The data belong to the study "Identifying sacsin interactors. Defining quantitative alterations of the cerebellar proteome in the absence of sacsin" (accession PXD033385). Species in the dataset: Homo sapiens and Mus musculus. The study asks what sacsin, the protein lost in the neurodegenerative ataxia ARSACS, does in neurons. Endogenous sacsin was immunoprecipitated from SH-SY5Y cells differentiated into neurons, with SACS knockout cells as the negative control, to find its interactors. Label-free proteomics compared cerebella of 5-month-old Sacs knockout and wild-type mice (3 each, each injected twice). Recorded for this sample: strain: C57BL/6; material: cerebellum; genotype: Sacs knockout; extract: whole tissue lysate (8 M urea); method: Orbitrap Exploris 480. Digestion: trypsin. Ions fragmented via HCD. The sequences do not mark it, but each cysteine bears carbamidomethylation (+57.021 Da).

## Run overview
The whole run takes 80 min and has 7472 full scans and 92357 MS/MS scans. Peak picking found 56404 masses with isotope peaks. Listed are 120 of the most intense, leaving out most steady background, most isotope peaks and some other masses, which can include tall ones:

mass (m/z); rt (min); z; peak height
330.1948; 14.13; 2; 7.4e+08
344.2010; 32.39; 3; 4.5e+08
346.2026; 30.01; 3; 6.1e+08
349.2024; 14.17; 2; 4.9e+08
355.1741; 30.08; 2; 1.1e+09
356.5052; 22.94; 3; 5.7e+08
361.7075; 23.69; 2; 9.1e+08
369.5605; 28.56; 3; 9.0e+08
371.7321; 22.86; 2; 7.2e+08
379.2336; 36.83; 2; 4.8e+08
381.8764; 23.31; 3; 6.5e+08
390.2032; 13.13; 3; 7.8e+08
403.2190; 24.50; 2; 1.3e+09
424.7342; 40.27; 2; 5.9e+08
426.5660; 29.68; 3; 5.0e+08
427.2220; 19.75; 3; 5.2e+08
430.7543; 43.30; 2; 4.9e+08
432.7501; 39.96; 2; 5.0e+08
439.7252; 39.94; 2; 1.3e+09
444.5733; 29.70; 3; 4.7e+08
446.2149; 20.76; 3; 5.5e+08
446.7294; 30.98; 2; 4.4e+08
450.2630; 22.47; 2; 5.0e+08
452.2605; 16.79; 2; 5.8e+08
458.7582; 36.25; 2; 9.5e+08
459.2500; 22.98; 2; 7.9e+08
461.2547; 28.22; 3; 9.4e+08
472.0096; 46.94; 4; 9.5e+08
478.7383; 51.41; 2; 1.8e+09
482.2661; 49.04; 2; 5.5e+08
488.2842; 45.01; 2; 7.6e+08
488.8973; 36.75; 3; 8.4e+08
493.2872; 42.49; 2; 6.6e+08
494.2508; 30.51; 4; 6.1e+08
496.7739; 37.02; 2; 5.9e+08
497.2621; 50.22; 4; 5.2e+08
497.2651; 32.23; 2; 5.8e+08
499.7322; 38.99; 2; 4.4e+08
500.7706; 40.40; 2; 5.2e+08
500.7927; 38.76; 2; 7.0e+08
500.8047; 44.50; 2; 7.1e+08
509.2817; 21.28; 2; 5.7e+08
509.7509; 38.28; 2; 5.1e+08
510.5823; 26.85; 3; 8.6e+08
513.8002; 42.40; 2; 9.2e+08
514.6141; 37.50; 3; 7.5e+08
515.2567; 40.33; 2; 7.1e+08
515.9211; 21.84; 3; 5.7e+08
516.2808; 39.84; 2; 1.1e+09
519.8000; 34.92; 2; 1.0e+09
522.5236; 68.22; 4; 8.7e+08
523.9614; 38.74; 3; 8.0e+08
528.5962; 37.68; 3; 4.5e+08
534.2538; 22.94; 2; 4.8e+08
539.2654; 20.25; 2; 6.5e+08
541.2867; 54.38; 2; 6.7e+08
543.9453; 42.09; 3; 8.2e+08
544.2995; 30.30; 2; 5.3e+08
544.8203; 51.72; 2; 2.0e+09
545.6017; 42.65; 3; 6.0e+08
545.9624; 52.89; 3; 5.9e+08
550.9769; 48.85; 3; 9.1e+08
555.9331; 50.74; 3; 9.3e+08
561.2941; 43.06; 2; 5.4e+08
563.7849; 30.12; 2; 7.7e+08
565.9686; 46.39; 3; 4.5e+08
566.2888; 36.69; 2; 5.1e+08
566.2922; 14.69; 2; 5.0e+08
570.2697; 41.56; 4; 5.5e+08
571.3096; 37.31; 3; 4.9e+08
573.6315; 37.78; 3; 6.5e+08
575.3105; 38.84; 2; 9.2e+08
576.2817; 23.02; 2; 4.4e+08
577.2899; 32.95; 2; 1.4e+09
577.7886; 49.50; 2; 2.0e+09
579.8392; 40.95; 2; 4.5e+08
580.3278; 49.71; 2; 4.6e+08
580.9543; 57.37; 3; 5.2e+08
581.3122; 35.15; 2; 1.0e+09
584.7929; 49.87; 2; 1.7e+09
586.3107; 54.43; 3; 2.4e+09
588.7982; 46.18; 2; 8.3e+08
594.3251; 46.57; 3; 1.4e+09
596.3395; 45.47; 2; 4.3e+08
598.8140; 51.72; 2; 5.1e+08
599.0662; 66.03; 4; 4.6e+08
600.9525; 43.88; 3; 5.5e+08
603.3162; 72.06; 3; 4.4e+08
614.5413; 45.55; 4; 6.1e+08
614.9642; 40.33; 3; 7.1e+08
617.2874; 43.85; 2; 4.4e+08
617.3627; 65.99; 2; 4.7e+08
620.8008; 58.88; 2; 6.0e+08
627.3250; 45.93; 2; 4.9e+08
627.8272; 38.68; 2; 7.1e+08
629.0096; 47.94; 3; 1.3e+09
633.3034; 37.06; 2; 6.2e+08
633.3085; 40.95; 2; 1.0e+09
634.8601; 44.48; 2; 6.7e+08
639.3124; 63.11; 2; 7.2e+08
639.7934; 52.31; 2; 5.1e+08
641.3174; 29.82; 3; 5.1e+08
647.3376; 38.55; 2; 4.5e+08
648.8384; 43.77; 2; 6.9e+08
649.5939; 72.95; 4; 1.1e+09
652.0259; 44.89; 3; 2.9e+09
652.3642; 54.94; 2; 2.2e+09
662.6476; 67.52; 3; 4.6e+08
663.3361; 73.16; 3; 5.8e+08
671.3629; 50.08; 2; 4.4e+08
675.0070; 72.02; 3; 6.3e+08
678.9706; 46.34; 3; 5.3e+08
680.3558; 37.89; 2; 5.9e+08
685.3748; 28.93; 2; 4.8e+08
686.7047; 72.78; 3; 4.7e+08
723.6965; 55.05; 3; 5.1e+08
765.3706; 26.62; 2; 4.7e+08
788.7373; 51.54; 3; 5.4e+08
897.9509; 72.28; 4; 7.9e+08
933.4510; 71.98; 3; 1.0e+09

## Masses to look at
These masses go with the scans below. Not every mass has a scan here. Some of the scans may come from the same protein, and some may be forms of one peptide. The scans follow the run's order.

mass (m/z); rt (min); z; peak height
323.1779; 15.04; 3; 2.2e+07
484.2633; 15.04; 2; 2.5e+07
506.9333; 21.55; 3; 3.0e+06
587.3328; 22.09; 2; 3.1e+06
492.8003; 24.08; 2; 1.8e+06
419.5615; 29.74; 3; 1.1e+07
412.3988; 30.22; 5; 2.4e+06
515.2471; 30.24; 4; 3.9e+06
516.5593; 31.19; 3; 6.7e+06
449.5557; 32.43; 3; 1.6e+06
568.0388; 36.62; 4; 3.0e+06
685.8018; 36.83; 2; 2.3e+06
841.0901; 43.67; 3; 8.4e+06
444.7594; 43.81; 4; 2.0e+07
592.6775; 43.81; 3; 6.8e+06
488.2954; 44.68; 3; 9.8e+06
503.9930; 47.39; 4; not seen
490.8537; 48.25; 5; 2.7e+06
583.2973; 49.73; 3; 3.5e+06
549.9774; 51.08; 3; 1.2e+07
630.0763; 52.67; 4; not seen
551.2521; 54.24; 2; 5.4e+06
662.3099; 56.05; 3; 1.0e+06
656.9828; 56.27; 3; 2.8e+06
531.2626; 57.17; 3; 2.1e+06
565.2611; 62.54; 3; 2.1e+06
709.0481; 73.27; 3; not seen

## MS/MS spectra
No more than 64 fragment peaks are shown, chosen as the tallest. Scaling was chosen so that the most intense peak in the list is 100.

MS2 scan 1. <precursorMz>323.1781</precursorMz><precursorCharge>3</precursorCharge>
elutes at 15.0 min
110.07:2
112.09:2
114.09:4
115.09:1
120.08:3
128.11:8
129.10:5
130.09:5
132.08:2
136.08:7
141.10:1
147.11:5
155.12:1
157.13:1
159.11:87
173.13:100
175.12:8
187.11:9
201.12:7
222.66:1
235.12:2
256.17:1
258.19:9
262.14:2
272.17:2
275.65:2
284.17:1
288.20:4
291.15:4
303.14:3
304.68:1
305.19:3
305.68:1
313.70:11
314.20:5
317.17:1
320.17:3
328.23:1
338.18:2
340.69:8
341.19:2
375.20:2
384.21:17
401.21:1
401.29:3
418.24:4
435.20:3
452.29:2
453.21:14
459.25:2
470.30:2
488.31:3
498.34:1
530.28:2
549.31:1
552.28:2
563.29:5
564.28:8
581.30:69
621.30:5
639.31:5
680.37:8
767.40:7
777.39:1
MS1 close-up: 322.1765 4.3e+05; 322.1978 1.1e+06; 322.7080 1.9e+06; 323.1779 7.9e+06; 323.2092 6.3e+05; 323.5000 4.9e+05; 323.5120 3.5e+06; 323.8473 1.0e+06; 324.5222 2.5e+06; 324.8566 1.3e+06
Suggested sequence: SISVYRDK, 0.99
Protein: Thy-1 membrane glycoprotein (Thy1, P01831)
Fragment annotation: 112.09 = immonium R-NH3, 129.10 = y1-H2O, 130.09 = y1-NH3, 136.08 = immonium Y, 147.11 = y1, 159.11 = SV-CO internal, 173.13 = a2, 187.11 = SV internal, 201.12 = b2, 262.14 = y2, 291.15 = y4 2+, 317.17 = precursor-H2O 3+, 320.17 = YR internal, 340.69 = y5 2+, 375.20 = y6-H2O 2+, 384.21 = y6 2+, 401.21 = y3-NH3, 418.24 = y3, 435.20 = YRD internal, 563.29 = y4-H2O, 564.28 = y4-NH3, 581.30 = y4, 680.37 = y5, 767.40 = y6

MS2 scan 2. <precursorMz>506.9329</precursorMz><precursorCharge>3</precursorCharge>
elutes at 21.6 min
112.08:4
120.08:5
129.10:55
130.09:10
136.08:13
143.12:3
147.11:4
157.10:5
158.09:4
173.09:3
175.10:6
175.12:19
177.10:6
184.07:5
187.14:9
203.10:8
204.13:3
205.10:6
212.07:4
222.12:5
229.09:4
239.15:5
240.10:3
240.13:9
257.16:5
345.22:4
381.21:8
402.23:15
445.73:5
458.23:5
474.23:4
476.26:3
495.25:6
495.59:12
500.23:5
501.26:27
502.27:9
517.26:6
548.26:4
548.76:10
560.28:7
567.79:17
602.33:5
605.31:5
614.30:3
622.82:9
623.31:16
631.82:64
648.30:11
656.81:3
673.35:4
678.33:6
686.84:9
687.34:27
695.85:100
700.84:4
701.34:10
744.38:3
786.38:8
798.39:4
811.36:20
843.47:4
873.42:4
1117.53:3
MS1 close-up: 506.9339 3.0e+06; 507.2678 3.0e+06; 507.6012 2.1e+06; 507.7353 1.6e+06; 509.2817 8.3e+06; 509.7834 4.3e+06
Suggested sequence: KQQMLEREMAVR, 0.99
Protein: Spectrin beta chain (Sptbn2, Q68FG2)
Fragment annotation: 120.08 = b2-H2O 2+, 158.09 = y1-NH3, 175.12 = y1, 239.15 = b2-H2O, 240.13 = b2-NH3, 257.16 = b2, 345.22 = y3, 381.21 = y6 2+, 445.73 = y7 2+, 476.26 = y4, 501.26 = precursor-NH3 3+, 502.27 = y8 2+, 567.79 = y9 2+, 605.31 = y5, 614.30 = b10-H2O 2+, 622.82 = y10-H2O 2+, 623.31 = b10 2+, 631.82 = y10 2+, 686.84 = y11-H2O 2+, 687.34 = y11-NH3 2+, 695.85 = y11 2+, 744.38 = y6-NH3, 873.42 = y7-NH3

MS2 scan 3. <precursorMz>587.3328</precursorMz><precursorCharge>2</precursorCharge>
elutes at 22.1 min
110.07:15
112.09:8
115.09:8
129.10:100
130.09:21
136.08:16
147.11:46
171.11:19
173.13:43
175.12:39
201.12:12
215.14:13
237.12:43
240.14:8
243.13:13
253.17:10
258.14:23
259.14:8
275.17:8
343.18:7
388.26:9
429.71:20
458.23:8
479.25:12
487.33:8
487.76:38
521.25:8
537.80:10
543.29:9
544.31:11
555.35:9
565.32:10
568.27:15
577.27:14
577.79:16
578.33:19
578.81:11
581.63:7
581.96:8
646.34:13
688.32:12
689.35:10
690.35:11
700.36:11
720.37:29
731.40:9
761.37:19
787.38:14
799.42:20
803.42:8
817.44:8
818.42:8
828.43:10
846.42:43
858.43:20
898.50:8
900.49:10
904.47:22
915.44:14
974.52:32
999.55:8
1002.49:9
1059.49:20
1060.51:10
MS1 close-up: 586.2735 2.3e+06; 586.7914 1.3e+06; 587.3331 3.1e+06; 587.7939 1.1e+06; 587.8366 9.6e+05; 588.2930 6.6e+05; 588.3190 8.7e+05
Suggested sequence: LRTLGEEVTR, 0.99
Protein: Spectrin beta chain (Sptbn2, Q68FG2)
Fragment annotation: 112.09 = immonium R-NH3, 175.12 = y1, 253.17 = b2-NH3, 259.14 = y2-NH3, 578.33 = precursor-H2O 2+, 578.81 = precursor-NH3 2+, 690.35 = y6, 799.42 = b7, 803.42 = y7, 898.50 = b8, 904.47 = y8, 999.55 = b9
Probable co-eluting peptide: LGSGPDGAEEIK, charge 2, m/z 586.79; its peaks: 147.11 = y1, 171.11 = b2, 258.14 = b3, 646.34 = y6, 915.44 = y9, 1059.49 = y11

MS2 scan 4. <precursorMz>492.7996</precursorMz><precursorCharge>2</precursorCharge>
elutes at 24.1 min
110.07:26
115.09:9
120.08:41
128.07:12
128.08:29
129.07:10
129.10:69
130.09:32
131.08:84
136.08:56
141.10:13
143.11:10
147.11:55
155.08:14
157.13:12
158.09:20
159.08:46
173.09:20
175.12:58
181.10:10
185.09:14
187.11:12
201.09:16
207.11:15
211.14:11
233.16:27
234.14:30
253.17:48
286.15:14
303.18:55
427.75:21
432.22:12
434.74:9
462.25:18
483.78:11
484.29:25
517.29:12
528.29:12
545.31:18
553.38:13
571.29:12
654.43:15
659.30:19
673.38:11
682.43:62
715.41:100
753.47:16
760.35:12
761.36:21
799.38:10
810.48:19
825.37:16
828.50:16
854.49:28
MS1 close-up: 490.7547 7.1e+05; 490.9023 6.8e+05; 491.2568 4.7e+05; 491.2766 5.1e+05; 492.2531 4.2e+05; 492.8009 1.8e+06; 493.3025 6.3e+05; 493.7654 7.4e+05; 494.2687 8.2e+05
Suggested sequence: IRGLLEAGR, 0.99
Protein: Spectrin beta chain (Sptbn2, Q68FG2)
Fragment annotation: 158.09 = y1-NH3, 175.12 = y1, 253.17 = b2-NH3, 286.15 = y3-NH3, 303.18 = y3, 427.75 = y8-NH3 2+, 432.22 = y4, 484.29 = precursor-NH3 2+, 545.31 = y5, 553.38 = b5, 654.43 = a6, 682.43 = b6, 715.41 = y7, 753.47 = b7, 810.48 = b8, 854.49 = y8-NH3

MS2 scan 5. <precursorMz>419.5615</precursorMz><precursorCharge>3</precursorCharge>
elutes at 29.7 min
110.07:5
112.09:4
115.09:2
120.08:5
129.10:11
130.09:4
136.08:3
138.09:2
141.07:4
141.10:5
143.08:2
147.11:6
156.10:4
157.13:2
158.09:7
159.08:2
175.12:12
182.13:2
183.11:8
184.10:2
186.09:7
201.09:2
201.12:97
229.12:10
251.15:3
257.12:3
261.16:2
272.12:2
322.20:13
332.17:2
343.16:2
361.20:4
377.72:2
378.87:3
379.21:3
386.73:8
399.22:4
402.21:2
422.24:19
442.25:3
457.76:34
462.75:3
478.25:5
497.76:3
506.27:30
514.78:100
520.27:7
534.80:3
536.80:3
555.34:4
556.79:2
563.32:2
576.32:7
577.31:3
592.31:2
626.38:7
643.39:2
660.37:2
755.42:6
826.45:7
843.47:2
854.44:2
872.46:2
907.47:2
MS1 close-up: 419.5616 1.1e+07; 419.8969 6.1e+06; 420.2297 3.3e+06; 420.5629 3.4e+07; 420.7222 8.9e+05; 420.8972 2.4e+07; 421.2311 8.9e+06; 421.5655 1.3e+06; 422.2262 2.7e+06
Suggested sequence: DLNAAEALQRR, 0.99
Protein: Spectrin beta chain (Sptbn2, Q68FG2)
Fragment annotation: 112.09 = immonium R-NH3, 115.09 = AA-CO internal, 143.08 = AA internal, 158.09 = y1-NH3, 175.12 = y1, 186.09 = NA internal, 201.09 = AE internal, 201.12 = a2, 229.12 = b2, 257.12 = NAA internal, 272.12 = AAE internal, 322.20 = y5 2+, 343.16 = b3, 377.72 = y6-H2O 2+, 386.73 = y6 2+, 422.24 = y7 2+, 442.25 = y3-NH3, 457.76 = y8 2+, 506.27 = y9-NH3 2+, 514.78 = y9 2+, 555.34 = y4-NH3, 626.38 = y5-NH3, 755.42 = y6-NH3, 826.45 = y7-NH3, 843.47 = y7

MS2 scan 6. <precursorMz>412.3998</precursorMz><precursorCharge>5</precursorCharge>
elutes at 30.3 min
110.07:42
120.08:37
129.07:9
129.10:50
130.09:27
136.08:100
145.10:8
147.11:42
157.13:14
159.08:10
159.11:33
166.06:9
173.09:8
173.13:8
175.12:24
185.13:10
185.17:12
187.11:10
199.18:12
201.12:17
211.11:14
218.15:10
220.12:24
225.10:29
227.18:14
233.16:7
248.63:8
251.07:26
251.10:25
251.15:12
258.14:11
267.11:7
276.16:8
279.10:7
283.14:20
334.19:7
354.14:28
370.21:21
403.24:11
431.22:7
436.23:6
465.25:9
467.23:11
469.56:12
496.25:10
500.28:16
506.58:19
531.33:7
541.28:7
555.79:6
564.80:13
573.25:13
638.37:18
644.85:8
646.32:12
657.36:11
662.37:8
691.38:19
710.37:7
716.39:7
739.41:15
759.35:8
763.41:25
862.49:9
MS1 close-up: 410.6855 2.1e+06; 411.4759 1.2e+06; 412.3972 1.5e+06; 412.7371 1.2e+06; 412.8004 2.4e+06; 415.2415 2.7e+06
Suggested sequence: SHELGQDYEHVTMLRDK, 0.99
Protein: Spectrin beta chain (Sptbn2, Q68FG2)
Fragment annotation: 110.07 = immonium H, 129.10 = y1-H2O, 130.09 = y1-NH3, 136.08 = immonium Y, 147.11 = y1, 225.10 = b2, 354.14 = b3, 431.22 = y10 3+, 467.23 = b4, 469.56 = y11 3+, 500.28 = y8 2+, 531.33 = y4, 555.79 = y9-H2O 2+, 564.80 = y9 2+, 646.32 = y10 2+, 662.37 = y5, 759.35 = y12-NH3 2+, 763.41 = y6, 862.49 = y7

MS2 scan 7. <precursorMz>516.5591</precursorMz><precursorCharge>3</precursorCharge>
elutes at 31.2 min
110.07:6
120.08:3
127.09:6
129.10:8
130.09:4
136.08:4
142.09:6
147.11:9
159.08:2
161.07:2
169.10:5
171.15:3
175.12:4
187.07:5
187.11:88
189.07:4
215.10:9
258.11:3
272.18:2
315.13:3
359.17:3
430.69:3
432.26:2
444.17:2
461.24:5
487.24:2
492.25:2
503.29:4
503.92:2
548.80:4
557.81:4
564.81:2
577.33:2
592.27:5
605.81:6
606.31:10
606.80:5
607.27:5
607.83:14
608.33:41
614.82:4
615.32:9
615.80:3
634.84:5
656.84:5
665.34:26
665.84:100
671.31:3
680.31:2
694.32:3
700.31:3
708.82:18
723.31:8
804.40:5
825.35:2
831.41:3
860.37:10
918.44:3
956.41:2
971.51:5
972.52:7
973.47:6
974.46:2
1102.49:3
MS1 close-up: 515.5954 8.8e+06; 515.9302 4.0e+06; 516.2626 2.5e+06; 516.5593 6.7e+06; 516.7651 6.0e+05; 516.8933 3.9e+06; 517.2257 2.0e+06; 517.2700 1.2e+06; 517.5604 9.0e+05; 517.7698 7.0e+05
Suggested sequence: MGEQELHMMGQEK, 0.99
Protein: Spectrin beta chain (Sptbn2, Q68FG2)
Fragment annotation: 110.07 = immonium H, 129.10 = y1-H2O, 130.09 = y1-NH3, 147.11 = y1, 161.07 = a2, 189.07 = b2, 430.69 = y7 2+, 461.24 = y4, 487.24 = y8 2+, 592.27 = y5, 607.27 = y10-NH3 2+, 671.31 = y11-H2O 2+, 680.31 = y11 2+, 700.31 = y12-NH3 2+, 708.82 = y12 2+, 723.31 = y6, 825.35 = b7, 860.37 = y7, 956.41 = b8, 973.47 = y8, 1102.49 = y9

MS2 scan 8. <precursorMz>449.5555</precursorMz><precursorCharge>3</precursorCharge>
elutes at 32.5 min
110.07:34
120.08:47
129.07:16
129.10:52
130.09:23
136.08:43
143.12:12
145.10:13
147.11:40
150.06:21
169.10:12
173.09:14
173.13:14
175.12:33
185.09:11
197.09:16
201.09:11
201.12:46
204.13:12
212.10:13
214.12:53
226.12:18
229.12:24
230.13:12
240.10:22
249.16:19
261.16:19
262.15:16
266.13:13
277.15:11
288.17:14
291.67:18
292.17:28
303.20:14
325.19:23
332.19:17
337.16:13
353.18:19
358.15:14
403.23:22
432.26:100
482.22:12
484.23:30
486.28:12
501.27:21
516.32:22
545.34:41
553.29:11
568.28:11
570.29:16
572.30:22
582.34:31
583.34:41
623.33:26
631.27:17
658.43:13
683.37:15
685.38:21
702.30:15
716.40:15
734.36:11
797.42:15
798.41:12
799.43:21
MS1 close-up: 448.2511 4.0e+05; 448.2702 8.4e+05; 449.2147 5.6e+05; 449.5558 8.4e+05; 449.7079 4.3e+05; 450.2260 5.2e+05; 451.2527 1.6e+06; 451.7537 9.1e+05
Suggested sequence: HQAFM[Oxidation]AELAANK, 0.99
Protein: Spectrin beta chain (Sptbn2, Q68FG2)
Fragment annotation: 110.07 = immonium H, 120.08 = immonium F, 129.10 = y1-H2O, 130.09 = y1-NH3, 147.11 = y1, 261.16 = y2, 266.13 = b2, 332.19 = y3, 337.16 = b3, 403.23 = y4, 484.23 = b4, 516.32 = y5, 631.27 = b5, 702.30 = b6, 716.40 = y7

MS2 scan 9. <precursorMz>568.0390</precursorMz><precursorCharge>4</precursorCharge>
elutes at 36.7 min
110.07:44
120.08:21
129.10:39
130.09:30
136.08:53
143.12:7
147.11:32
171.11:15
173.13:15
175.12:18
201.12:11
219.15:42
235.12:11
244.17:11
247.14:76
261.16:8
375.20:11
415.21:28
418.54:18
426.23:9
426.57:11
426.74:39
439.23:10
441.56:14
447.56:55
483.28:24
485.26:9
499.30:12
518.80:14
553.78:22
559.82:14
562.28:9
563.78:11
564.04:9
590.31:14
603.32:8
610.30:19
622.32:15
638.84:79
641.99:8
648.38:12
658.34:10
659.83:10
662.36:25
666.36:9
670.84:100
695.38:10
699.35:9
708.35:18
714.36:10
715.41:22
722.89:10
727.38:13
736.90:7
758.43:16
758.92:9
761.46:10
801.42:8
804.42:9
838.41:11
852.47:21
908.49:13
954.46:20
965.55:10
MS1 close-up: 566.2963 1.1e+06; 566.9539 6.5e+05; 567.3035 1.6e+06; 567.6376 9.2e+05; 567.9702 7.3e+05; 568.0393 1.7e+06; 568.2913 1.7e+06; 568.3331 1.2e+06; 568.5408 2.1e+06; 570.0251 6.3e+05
Suggested sequence: RTLQYYEHQVIGYRDAEK, 0.90
Protein: Guanylate cyclase soluble subunit alpha-2 (Gucy1a2, F8VQK3)
Fragment annotation: 110.07 = immonium H, 129.10 = y1-H2O, 130.09 = y1-NH3, 136.08 = immonium Y, 147.11 = y1, 439.23 = y11 3+, 499.30 = b4, 563.78 = precursor-NH3 4+, 564.04 = precursor-NH3 4+ 13C, 610.30 = b9 2+, 658.34 = y11 2+, 659.83 = b10 2+, 662.36 = b5, 708.35 = b17 3+, 838.41 = y7, 954.46 = b7

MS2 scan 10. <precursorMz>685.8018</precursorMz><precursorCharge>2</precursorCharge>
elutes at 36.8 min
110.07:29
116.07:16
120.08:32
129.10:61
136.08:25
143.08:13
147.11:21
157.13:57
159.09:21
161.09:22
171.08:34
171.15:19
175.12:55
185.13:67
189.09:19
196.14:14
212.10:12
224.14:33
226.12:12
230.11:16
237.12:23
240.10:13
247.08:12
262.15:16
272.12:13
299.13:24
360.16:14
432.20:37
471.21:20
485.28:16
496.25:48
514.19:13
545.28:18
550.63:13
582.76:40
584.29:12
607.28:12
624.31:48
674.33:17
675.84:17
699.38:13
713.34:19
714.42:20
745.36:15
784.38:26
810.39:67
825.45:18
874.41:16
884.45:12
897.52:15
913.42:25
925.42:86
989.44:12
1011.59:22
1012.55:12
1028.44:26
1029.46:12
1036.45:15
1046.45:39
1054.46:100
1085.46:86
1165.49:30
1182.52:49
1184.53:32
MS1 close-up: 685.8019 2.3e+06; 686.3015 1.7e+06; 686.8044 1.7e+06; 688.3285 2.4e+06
Suggested sequence: STQEDWQSFSR, 0.99
Protein: Rho guanine nucleotide exchange factor 12 (Arhgef12, Q8R4H2)
Fragment annotation: 120.08 = immonium F, 159.09 = immonium W, 161.09 = a2, 171.08 = b2-H2O, 175.12 = y1, 189.09 = b2, 212.10 = TQ-H2O internal, 230.11 = TQ internal, 262.15 = y2, 299.13 = b3-H2O, 496.25 = y4, 582.76 = y9-H2O 2+, 607.28 = y5-NH3, 624.31 = y5, 810.39 = y6, 925.42 = y7, 1036.45 = y8-H2O, 1054.46 = y8, 1165.49 = y9-NH3, 1182.52 = y9

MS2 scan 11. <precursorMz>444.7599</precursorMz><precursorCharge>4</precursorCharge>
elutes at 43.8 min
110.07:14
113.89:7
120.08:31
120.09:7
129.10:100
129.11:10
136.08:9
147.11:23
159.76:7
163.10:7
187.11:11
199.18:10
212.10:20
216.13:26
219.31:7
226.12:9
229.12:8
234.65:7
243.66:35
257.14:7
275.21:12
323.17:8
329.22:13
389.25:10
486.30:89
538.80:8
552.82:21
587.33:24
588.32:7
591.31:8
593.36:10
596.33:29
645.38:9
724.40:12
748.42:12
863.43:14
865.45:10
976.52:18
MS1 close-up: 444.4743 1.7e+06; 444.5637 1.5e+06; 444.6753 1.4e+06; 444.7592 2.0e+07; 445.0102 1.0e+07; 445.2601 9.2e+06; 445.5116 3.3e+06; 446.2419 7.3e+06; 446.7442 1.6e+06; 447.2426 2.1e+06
Suggested sequence: SKLDFLRPFSVPNKK, 0.99
Protein: Proteasome subunit beta type-7 (Psmb7, P70195)
Fragment annotation: 120.08 = immonium F, 129.10 = y1-H2O, 129.11 = immonium R, 147.11 = y1, 187.11 = SV internal, 212.10 = PN internal, 216.13 = b2, 229.12 = LD internal, 243.66 = y4 2+, 275.21 = y2, 329.22 = b3, 389.25 = y3, 486.30 = y4, 552.82 = b9 2+, 587.33 = b10-H2O 2+, 591.31 = b5, 593.36 = y10 2+, 596.33 = b10 2+, 724.40 = y12 2+

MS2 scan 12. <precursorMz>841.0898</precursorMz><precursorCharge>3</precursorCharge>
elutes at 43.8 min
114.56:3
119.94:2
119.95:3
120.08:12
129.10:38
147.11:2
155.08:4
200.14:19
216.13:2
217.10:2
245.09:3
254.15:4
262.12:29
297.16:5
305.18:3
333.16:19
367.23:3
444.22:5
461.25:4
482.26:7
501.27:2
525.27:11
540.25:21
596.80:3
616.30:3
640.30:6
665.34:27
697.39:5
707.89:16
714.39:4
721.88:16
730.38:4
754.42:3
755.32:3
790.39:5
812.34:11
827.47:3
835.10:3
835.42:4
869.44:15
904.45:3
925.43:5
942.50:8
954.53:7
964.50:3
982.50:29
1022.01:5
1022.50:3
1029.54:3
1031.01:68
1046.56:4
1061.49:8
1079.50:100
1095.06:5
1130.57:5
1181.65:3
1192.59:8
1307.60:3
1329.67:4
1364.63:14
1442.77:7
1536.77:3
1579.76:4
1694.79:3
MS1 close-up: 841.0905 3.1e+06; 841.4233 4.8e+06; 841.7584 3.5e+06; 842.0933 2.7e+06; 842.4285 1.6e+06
Suggested sequence: FNAKPGVIDSKGDIPGLGDDGYGTK, 0.99
Protein: Disks large homolog 2 (Dlg2, Q91XM9)
Fragment annotation: 120.08 = immonium F, 129.10 = y1-H2O, 147.11 = y1, 155.08 = PG internal, 200.14 = AK internal, 216.13 = SK internal, 245.09 = b2-NH3, 254.15 = PGV internal, 262.12 = b2, 305.18 = y3, 333.16 = b3, 367.23 = PGVI internal, 444.22 = b4-NH3, 461.25 = b4, 482.26 = PGVID internal, 525.27 = y5, 540.25 = y11 2+, 596.80 = y12 2+, 640.30 = y6, 665.34 = b13 2+, 714.39 = b7, 721.88 = b14 2+, 730.38 = y22 3+, 755.32 = y7, 790.39 = y16 2+, 812.34 = y8, 827.47 = b8, 835.10 = precursor-H2O 3+, 835.42 = precursor-NH3 3+, 904.45 = y18 2+, 925.43 = y9, 942.50 = b9, 1022.01 = y21-H2O 2+, 1022.50 = y21-NH3 2+, 1029.54 = b10, 1031.01 = y21 2+, 1061.49 = y11-H2O, 1079.50 = y11, 1095.06 = y22 2+, 1130.57 = y23 2+, 1192.59 = y12, 1307.60 = y13, 1329.67 = b13, 1364.63 = y14, 1442.77 = b14, 1579.76 = y16, 1694.79 = y17

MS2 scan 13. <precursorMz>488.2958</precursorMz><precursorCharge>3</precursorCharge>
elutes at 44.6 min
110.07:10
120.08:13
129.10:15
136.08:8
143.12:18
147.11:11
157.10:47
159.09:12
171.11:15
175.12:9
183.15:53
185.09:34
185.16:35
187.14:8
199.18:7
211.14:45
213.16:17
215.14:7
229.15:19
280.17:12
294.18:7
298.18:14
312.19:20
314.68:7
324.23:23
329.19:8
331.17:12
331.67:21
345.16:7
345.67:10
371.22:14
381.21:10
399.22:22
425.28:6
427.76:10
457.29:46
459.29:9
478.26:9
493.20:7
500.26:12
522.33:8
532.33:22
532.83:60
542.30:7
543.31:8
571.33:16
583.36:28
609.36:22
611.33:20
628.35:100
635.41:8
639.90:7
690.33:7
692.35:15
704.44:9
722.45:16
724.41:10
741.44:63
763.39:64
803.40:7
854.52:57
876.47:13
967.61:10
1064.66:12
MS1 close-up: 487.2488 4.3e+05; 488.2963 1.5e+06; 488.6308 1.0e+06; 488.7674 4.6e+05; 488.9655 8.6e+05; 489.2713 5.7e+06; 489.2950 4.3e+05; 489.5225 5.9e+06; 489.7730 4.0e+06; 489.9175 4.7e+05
Suggested sequence: SPLTPILLGNPGRK, 0.99
Protein: 11-beta-hydroxysteroid dehydrogenase 1 (Hsd11b1, P50172)
Fragment annotation: 129.10 = y1-H2O, 143.12 = LG-CO internal, 147.11 = y1, 157.10 = a2, 171.11 = LG internal, 183.15 = PL-CO internal, 185.09 = b2, 187.14 = LT-CO internal, 211.14 = PL internal, 215.14 = LT internal, 229.15 = y4 2+, 280.17 = b3-H2O, 294.18 = PLT-H2O internal, 298.18 = b3, 312.19 = PLT internal, 314.68 = y6 2+, 324.23 = PIL internal, 371.22 = y7 2+, 381.21 = b4-H2O, 399.22 = b4, 425.28 = LTPI internal, 427.76 = y8 2+, 457.29 = y4, 459.29 = y13 3+, 522.33 = PLTPI internal, 532.83 = y10 2+, 571.33 = y5, 583.36 = y11 2+, 609.36 = b6, 611.33 = y6-NH3, 628.35 = y6, 635.41 = PLTPIL internal, 639.90 = y12 2+, 704.44 = b7-H2O, 722.45 = b7, 724.41 = y7-NH3, 741.44 = y7, 854.52 = y8, 967.61 = y9, 1064.66 = y10

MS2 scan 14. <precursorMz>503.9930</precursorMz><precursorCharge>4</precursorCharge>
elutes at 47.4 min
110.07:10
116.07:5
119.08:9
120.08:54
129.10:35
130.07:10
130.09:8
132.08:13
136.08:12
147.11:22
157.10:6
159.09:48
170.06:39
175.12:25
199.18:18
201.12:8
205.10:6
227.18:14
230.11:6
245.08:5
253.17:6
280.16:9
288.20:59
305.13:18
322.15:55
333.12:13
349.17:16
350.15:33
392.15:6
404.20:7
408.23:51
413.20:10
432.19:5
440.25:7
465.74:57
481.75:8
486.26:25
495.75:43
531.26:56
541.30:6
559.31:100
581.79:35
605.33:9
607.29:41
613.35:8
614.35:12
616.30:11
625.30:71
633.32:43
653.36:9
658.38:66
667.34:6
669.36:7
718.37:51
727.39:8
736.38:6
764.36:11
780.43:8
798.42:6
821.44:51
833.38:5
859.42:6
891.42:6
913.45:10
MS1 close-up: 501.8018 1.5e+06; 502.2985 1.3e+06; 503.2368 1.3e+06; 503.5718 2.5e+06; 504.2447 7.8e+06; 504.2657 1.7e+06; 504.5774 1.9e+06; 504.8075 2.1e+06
Suggested sequence: KLEDFMSTMDANGERIR, 0.99
Protein: Spectrin beta chain (Sptbn2, Q68FG2)
Fragment annotation: 120.08 = immonium F, 175.12 = y1, 288.20 = y2, 392.15 = EDF internal, 408.23 = y7 2+, 465.74 = y8 2+, 486.26 = b4, 531.26 = y9 2+, 581.79 = y10 2+, 605.33 = a5, 613.35 = y5-NH3, 616.30 = b5-NH3, 625.30 = y11 2+, 633.32 = b5, 764.36 = b6, 798.42 = y7-NH3, 833.38 = b7-H2O, 913.45 = y8-NH3

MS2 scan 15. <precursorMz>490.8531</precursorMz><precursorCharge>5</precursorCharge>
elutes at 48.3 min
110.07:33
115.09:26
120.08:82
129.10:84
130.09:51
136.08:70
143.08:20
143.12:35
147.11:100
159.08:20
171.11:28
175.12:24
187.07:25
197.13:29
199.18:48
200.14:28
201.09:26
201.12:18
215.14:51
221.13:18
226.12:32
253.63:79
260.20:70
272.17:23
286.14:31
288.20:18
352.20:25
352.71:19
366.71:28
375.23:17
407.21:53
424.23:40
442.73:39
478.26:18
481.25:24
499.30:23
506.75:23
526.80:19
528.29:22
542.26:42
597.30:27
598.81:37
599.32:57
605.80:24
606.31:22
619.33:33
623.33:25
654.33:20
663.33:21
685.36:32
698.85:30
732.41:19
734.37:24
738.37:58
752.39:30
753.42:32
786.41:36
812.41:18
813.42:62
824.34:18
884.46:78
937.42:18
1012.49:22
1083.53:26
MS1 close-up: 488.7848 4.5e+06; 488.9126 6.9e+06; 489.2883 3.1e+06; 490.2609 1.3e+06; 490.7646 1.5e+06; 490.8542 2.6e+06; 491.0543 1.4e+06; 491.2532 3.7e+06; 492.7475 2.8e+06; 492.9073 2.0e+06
Suggested sequence: SGRVQAVDAVAAELAAEHYHDIK, 0.99
Protein: Spectrin beta chain (Sptbn2, Q68FG2)
Fragment annotation: 110.07 = immonium H, 115.09 = AA-CO internal, 129.10 = y1-H2O, 130.09 = y1-NH3, 136.08 = immonium Y, 143.08 = AA internal, 143.12 = AV-CO internal, 147.11 = y1, 159.08 = DA-CO internal, 171.11 = AV internal, 187.07 = DA internal, 201.09 = AE internal, 260.20 = y2, 286.14 = AVD internal, 375.23 = y3, 407.21 = b8 2+, 442.73 = b9 2+, 506.75 = y8 2+, 528.29 = b5, 542.26 = y9 2+, 598.81 = y10 2+, 599.32 = b6, 654.33 = y11-H2O 2+, 663.33 = y11 2+, 698.85 = y12 2+, 734.37 = y13 2+, 812.41 = y6, 813.42 = b8, 884.46 = b9, 1012.49 = y8, 1083.53 = y9

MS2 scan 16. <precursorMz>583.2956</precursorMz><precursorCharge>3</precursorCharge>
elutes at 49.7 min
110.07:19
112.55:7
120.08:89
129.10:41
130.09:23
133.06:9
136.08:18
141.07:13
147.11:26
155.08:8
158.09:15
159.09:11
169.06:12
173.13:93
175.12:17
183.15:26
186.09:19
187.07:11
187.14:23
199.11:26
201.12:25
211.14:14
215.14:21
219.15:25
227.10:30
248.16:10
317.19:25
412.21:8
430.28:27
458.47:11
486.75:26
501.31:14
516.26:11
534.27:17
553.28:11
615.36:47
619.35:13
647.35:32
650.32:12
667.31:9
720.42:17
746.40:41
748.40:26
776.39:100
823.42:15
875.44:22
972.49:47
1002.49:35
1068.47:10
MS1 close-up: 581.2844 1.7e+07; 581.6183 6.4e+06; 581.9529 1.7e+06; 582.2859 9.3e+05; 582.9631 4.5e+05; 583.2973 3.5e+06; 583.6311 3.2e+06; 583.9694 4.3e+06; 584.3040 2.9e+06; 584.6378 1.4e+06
Suggested sequence: RFETLEPEMNALAAR, 0.99
Protein: Spectrin beta chain (Sptbn2, Q68FG2)
Fragment annotation: 120.08 = immonium F, 158.09 = y1-NH3, 175.12 = y1, 186.09 = NA internal, 187.14 = TL-CO internal, 199.11 = EP-CO internal, 215.14 = TL internal, 227.10 = EP internal, 317.19 = y3, 430.28 = y4, 486.75 = y9 2+, 501.31 = y5, 534.27 = b4, 615.36 = y6, 619.35 = a5, 647.35 = b5, 746.40 = y7, 748.40 = a6, 776.39 = b6, 875.44 = y8, 972.49 = y9, 1002.49 = b8

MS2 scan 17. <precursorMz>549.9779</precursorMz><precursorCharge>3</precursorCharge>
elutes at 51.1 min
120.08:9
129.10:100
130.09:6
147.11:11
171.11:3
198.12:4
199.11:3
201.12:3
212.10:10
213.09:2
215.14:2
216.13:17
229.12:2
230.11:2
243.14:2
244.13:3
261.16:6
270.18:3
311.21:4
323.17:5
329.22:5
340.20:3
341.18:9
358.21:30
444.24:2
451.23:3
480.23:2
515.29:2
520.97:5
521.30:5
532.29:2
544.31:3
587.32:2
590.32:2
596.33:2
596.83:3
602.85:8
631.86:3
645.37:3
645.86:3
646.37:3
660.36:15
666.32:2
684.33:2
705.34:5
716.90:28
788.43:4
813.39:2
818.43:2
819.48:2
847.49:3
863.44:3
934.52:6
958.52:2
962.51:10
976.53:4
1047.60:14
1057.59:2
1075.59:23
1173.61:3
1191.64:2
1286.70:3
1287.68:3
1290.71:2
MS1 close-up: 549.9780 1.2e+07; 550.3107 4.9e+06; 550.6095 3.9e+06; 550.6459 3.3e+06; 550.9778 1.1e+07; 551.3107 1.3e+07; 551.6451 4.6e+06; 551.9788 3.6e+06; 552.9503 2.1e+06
Compared with scan 11, this peptide measures about 128.10 Da lighter. Shared peaks include that scan's b2, b3, b10 2+ and y1. Shifted by that mass, divided by the ion's charge: that scan's y3 to 261.16 (y2 here), y4 to 358.21 (y3 here), y12 2+ to 660.36 (y11 2+ here).
Suggested sequence: SKLDFLRPFSVPNK, 0.99
Protein: Proteasome subunit beta type-7 (Psmb7, P70195)
Fragment annotation: 120.08 = immonium F, 129.10 = y1-H2O, 130.09 = y1-NH3, 147.11 = y1, 198.12 = b2-H2O, 199.11 = b2-NH3, 201.12 = LD-CO internal, 212.10 = PN internal, 216.13 = b2, 229.12 = LD internal, 244.13 = y2-NH3, 261.16 = y2, 311.21 = b3-H2O, 329.22 = b3, 340.20 = y3-H2O, 341.18 = y3-NH3, 358.21 = y3, 444.24 = b4, 520.97 = y13 3+, 532.29 = DFLR internal, 544.31 = y5, 587.32 = b10-H2O 2+, 596.33 = b10 2+, 596.83 = b10 2+ 13C, 602.85 = y10 2+, 645.86 = b11 2+, 660.36 = y11 2+, 716.90 = y12 2+, 788.43 = y7, 1191.64 = b10, 1290.71 = b11
Probable co-eluting peptide: STSHVATFLDDLSQK, charge 3, m/z 550.28; its peaks: 590.32 = y5, 684.33 = b7, 705.34 = y6, 818.43 = y7

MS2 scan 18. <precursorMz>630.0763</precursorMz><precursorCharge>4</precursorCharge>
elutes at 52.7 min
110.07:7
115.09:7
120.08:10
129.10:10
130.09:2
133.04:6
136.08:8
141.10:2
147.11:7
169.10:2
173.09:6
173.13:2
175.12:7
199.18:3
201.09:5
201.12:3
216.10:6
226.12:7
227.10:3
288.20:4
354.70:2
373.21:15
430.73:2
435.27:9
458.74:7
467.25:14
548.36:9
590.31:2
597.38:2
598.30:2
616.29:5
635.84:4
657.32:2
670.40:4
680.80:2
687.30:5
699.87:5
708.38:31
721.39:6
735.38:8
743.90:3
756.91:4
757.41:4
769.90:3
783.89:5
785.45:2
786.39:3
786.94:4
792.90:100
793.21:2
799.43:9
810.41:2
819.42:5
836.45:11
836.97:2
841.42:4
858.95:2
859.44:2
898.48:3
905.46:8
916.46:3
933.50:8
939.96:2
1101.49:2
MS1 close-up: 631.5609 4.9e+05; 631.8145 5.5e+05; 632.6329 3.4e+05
Suggested sequence: LRTLGEEVTRDQADPQCLFLR, 0.99
Protein: Spectrin beta chain (Sptbn2, Q68FG2)
Fragment annotation: 120.08 = immonium F, 133.04 = immonium C(cam), 173.13 = VT-CO internal, 175.12 = y1, 201.12 = VT internal, 226.12 = PQ internal, 288.20 = y2, 354.70 = y5 2+, 435.27 = y3, 458.74 = y7-NH3 2+, 467.25 = y7 2+, 548.36 = y4, 635.84 = b11 2+, 657.32 = b17 3+, 670.40 = b6, 699.87 = b12 2+, 708.38 = y5, 735.38 = b13 2+, 783.89 = b14-H2O 2+, 792.90 = b14 2+, 799.43 = b7, 810.41 = y13 2+, 819.42 = y6-NH3, 836.45 = y6, 841.42 = b15 2+, 905.46 = b16 2+, 916.46 = y7-NH3, 933.50 = y7

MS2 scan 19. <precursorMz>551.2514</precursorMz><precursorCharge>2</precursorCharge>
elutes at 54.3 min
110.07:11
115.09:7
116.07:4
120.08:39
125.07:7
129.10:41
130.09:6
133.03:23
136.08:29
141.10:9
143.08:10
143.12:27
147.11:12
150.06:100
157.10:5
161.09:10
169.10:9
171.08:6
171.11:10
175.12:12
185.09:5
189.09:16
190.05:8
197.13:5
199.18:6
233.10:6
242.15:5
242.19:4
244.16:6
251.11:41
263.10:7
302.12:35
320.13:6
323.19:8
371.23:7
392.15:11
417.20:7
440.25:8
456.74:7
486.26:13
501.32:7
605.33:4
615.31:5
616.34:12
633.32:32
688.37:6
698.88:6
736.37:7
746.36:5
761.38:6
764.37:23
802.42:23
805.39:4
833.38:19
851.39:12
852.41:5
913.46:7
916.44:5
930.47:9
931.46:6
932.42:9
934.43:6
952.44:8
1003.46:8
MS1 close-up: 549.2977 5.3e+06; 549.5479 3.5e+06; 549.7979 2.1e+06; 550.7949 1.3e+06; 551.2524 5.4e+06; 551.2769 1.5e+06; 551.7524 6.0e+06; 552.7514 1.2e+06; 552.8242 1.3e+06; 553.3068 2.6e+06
Relative to scan 14, this peptide measures about 911.45 Da lighter. Shared peaks include scan 14's b4, b5 and b6.
Suggested sequence: KLEDFMSTM, 0.99
Protein: Spectrin beta chain (Sptbn2, Q68FG2)
Fragment annotation: 120.08 = immonium F, 150.06 = y1, 161.09 = ST-CO internal, 171.08 = ST-H2O internal, 189.09 = ST internal, 233.10 = y2-H2O, 242.19 = b2, 251.11 = y2, 263.10 = DF internal, 320.13 = y3-H2O, 371.23 = b3, 392.15 = EDF internal, 417.20 = b7-H2O 2+, 486.26 = b4, 605.33 = a5, 615.31 = b5-H2O, 633.32 = b5, 736.37 = a6, 746.36 = b6-H2O, 764.37 = b6, 833.38 = b7-H2O, 851.39 = b7, 934.43 = b8-H2O, 952.44 = b8

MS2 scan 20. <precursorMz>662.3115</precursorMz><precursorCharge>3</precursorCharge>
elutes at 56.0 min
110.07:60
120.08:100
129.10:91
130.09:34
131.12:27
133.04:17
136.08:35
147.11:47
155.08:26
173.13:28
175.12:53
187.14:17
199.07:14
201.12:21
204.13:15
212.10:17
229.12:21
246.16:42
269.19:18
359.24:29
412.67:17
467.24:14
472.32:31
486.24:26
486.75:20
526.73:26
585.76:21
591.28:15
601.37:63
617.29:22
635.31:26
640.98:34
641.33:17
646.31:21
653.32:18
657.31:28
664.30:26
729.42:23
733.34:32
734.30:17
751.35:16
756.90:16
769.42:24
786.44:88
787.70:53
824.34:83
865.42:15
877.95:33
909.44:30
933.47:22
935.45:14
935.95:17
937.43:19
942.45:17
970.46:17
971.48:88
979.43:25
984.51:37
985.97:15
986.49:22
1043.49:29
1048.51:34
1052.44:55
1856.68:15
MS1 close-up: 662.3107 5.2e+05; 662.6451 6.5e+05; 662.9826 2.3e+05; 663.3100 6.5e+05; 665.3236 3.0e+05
Suggested sequence: ADRFSSCIDM[Oxidation]GQELLAR, 0.99
Protein: Spectrin beta chain (Sptbn2, Q68FG2)
Fragment annotation: 120.08 = immonium F, 133.04 = immonium C(cam), 175.12 = y1, 246.16 = y2, 359.24 = y3, 412.67 = b7 2+, 467.24 = y8 2+, 472.32 = y4, 526.73 = b9 2+, 601.37 = y5, 640.98 = precursor-CH4SO 3+, 664.30 = b6, 729.42 = y6, 769.42 = y7-NH3, 786.44 = y7, 824.34 = b7, 933.47 = y8, 937.43 = b8, 984.51 = y9-CH4SO, 1048.51 = y9, 1052.44 = b9

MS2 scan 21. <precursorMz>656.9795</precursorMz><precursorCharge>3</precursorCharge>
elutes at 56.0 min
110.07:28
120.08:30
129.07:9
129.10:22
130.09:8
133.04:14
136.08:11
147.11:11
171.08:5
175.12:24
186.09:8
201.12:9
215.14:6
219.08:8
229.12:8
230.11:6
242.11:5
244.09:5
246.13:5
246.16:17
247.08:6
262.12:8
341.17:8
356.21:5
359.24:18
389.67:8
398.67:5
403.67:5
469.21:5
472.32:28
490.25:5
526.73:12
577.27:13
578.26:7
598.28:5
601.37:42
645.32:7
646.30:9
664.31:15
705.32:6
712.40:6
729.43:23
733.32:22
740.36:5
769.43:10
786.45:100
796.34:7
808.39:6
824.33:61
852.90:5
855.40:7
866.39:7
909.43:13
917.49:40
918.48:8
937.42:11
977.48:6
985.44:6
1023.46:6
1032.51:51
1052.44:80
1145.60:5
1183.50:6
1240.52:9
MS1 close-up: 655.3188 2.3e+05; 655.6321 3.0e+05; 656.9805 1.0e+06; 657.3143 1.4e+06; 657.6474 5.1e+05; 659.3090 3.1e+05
Relative to scan 20, this peptide measures about 16.00 Da lighter. Recurring here: scan 20's b9 2+, y1, y2, y3, y4, y5, y6 and y7. Shifted by that mass: that scan's y8 to 917.49, y9 to 1032.51.
Suggested sequence: ADRFSSCIDMGQELLAR, 0.99
Protein: Spectrin beta chain (Sptbn2, Q68FG2)
Fragment annotation: 120.08 = immonium F, 133.04 = immonium C(cam), 175.12 = y1, 186.09 = GQ internal, 201.12 = ID-CO internal, 219.08 = DM-CO internal, 229.12 = ID internal, 246.16 = y2, 247.08 = DM internal, 356.21 = y6-H2O 2+, 359.24 = y3, 403.67 = b7-H2O 2+, 469.21 = b8 2+, 472.32 = y4, 490.25 = b4, 526.73 = b9 2+, 577.27 = b5, 601.37 = y5, 646.30 = b6-H2O, 664.31 = b6, 712.40 = y6-NH3, 729.43 = y6, 740.36 = y13 2+, 769.43 = y7-NH3, 786.45 = y7, 796.34 = a7, 824.33 = b7, 917.49 = y8, 937.42 = b8, 1032.51 = y9, 1052.44 = b9, 1145.60 = y10, 1183.50 = b10, 1240.52 = b11

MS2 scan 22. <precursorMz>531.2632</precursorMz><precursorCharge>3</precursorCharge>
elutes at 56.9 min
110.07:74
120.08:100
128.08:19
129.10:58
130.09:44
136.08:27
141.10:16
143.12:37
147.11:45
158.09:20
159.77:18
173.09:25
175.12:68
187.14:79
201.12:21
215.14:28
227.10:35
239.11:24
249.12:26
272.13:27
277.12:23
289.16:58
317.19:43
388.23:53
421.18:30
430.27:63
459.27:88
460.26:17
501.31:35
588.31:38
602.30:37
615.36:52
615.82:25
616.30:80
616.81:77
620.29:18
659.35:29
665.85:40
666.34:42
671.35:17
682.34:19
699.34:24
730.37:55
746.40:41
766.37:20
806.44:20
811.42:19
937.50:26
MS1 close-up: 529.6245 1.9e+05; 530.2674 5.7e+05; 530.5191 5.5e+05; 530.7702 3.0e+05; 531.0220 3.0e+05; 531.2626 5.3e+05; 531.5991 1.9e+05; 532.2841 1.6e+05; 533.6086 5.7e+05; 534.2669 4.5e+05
Against scan 16, this peptide measures about 156.10 Da lighter. The peaks in common include scan 16's y1, y3, y4, y5, y6 and y7. Moved by the same mass: that scan's b6 to 620.29 (b5 here).
Suggested sequence: FETLEPEMNALAAR, 0.99
Protein: Spectrin beta chain (Sptbn2, Q68FG2)
Fragment annotation: 120.08 = immonium F, 158.09 = y1-NH3, 175.12 = y1, 249.12 = a2, 277.12 = b2, 317.19 = y3, 430.27 = y4, 501.31 = y5, 615.36 = y6, 620.29 = b5, 699.34 = b6-H2O, 746.40 = y7

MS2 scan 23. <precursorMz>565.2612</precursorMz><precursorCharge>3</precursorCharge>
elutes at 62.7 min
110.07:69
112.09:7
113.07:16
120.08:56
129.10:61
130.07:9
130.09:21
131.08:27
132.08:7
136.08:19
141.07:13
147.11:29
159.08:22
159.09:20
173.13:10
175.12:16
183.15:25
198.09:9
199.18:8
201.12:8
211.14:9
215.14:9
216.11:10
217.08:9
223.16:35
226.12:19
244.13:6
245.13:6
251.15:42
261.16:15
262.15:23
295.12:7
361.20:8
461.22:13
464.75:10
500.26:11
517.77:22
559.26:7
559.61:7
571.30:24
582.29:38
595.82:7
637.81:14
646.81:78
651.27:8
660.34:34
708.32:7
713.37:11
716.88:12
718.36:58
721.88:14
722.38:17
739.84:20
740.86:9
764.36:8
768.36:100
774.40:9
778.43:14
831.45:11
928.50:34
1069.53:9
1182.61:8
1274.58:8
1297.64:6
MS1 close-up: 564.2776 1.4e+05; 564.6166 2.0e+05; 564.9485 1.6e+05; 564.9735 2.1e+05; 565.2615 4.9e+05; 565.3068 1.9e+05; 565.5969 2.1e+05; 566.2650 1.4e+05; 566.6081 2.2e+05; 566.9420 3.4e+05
Suggested sequence: GTGWEELGRMWESR, 0.99
Protein: Spectrin beta chain (Sptbn2, Q68FG2)
Fragment annotation: 112.09 = immonium R-NH3, 131.08 = a2, 141.07 = b2-H2O, 159.08 = b2, 159.09 = immonium W, 175.12 = y1, 198.09 = b3-H2O, 262.15 = y2, 461.22 = y7 2+, 517.77 = y8 2+, 559.26 = b10 2+, 582.29 = y9 2+, 637.81 = y10-H2O 2+, 646.81 = y10 2+, 708.32 = y5, 739.84 = y11 2+, 768.36 = y12 2+

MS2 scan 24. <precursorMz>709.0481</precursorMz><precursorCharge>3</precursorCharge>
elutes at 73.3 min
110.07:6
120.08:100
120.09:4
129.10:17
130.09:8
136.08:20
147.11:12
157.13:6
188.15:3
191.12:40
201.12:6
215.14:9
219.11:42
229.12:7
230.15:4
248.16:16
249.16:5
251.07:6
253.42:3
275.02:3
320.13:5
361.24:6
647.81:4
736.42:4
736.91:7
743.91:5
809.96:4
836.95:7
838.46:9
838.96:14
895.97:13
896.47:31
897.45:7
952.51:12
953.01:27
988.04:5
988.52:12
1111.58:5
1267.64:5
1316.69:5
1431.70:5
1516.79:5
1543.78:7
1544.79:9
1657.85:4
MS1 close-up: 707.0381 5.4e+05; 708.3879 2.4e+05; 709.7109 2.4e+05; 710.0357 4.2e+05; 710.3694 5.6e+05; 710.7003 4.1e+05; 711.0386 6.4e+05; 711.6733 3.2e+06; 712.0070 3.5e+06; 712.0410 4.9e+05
Suggested sequence: FALDGFFSTIRTELYITK at M+3, 0.99
Protein: 11-beta-hydroxysteroid dehydrogenase 1 (Hsd11b1, P50172)
Fragment annotation: 120.08 = immonium F, 129.10 = y1-H2O, 130.09 = y1-NH3, 136.08 = immonium Y, 147.11 = y1, 191.12 = a2, 201.12 = LD-CO internal, 215.14 = TI internal, 219.11 = b2, 229.12 = LD internal, 230.15 = y2-H2O, 248.16 = y2, 320.13 = DGF internal, 361.24 = y3, 736.42 = y12 2+, 809.96 = y13 2+, 838.46 = y14 2+, 838.96 = y14 2+ 13C, 895.97 = y15 2+, 896.47 = y15 2+ 13C, 952.51 = y16 2+, 953.01 = y16 2+ 13C, 988.04 = y17 2+, 988.52 = b17 2+

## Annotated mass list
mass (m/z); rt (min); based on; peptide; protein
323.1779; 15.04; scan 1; SISVYRDK; Thy1
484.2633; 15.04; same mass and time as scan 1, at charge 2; SISVYRDK; Thy1
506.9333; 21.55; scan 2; KQQMLEREMAVR; Sptbn2
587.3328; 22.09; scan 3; LRTLGEEVTR; Sptbn2
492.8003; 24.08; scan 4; IRGLLEAGR; Sptbn2
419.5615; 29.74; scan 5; DLNAAEALQRR; Sptbn2
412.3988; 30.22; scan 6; SHELGQDYEHVTMLRDK; Sptbn2
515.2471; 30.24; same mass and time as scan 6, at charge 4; SHELGQDYEHVTMLRDK; Sptbn2
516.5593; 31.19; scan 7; MGEQELHMMGQEK; Sptbn2
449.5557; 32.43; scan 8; HQAFM[Oxidation]AELAANK; Sptbn2
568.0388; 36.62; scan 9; RTLQYYEHQVIGYRDAEK; Gucy1a2
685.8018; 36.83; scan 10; STQEDWQSFSR; Arhgef12
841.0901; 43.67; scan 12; FNAKPGVIDSKGDIPGLGDDGYGTK; Dlg2
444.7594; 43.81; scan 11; SKLDFLRPFSVPNKK; Psmb7
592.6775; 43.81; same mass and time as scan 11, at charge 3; SKLDFLRPFSVPNKK; Psmb7
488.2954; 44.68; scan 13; SPLTPILLGNPGRK; Hsd11b1
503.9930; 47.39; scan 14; KLEDFMSTMDANGERIR; Sptbn2
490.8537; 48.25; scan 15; SGRVQAVDAVAAELAAEHYHDIK; Sptbn2
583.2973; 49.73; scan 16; RFETLEPEMNALAAR; Sptbn2
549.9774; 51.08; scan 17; SKLDFLRPFSVPNK; Psmb7
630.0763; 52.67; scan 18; LRTLGEEVTRDQADPQCLFLR; Sptbn2
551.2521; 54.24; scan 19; KLEDFMSTM; Sptbn2
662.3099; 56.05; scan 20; ADRFSSCIDM[Oxidation]GQELLAR; Sptbn2
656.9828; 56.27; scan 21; ADRFSSCIDMGQELLAR; Sptbn2
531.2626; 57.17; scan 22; FETLEPEMNALAAR; Sptbn2
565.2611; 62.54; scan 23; GTGWEELGRMWESR; Sptbn2
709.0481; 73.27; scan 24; FALDGFFSTIRTELYITK at M+3; Hsd11b1

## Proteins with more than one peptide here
- Scans 2, 3, 4, 5, 6, 7, 8, 14, 15, 16, 18, 19, 20, 21, 22 and 23: 15 peptides of Spectrin beta chain (Sptbn2, Q68FG2). These scans cover residues 478-500, 893-907, 1124-1144, 1151-1164, 1213-1236, 1319-1330, 1424-1435, 1604-1616, 1719-1735, 1831-1841 and 1960-1976 of its 2388 residues.
- Scans 11 and 17: 2 peptides of Proteasome subunit beta type-7 (Psmb7, P70195). These scans cover residues 224-238 of its 277 residues.
- Scans 13 and 24: 2 peptides of 11-beta-hydroxysteroid dehydrogenase 1 (Hsd11b1, P50172). These scans cover residues 188-205 and 261-274 of its 292 residues.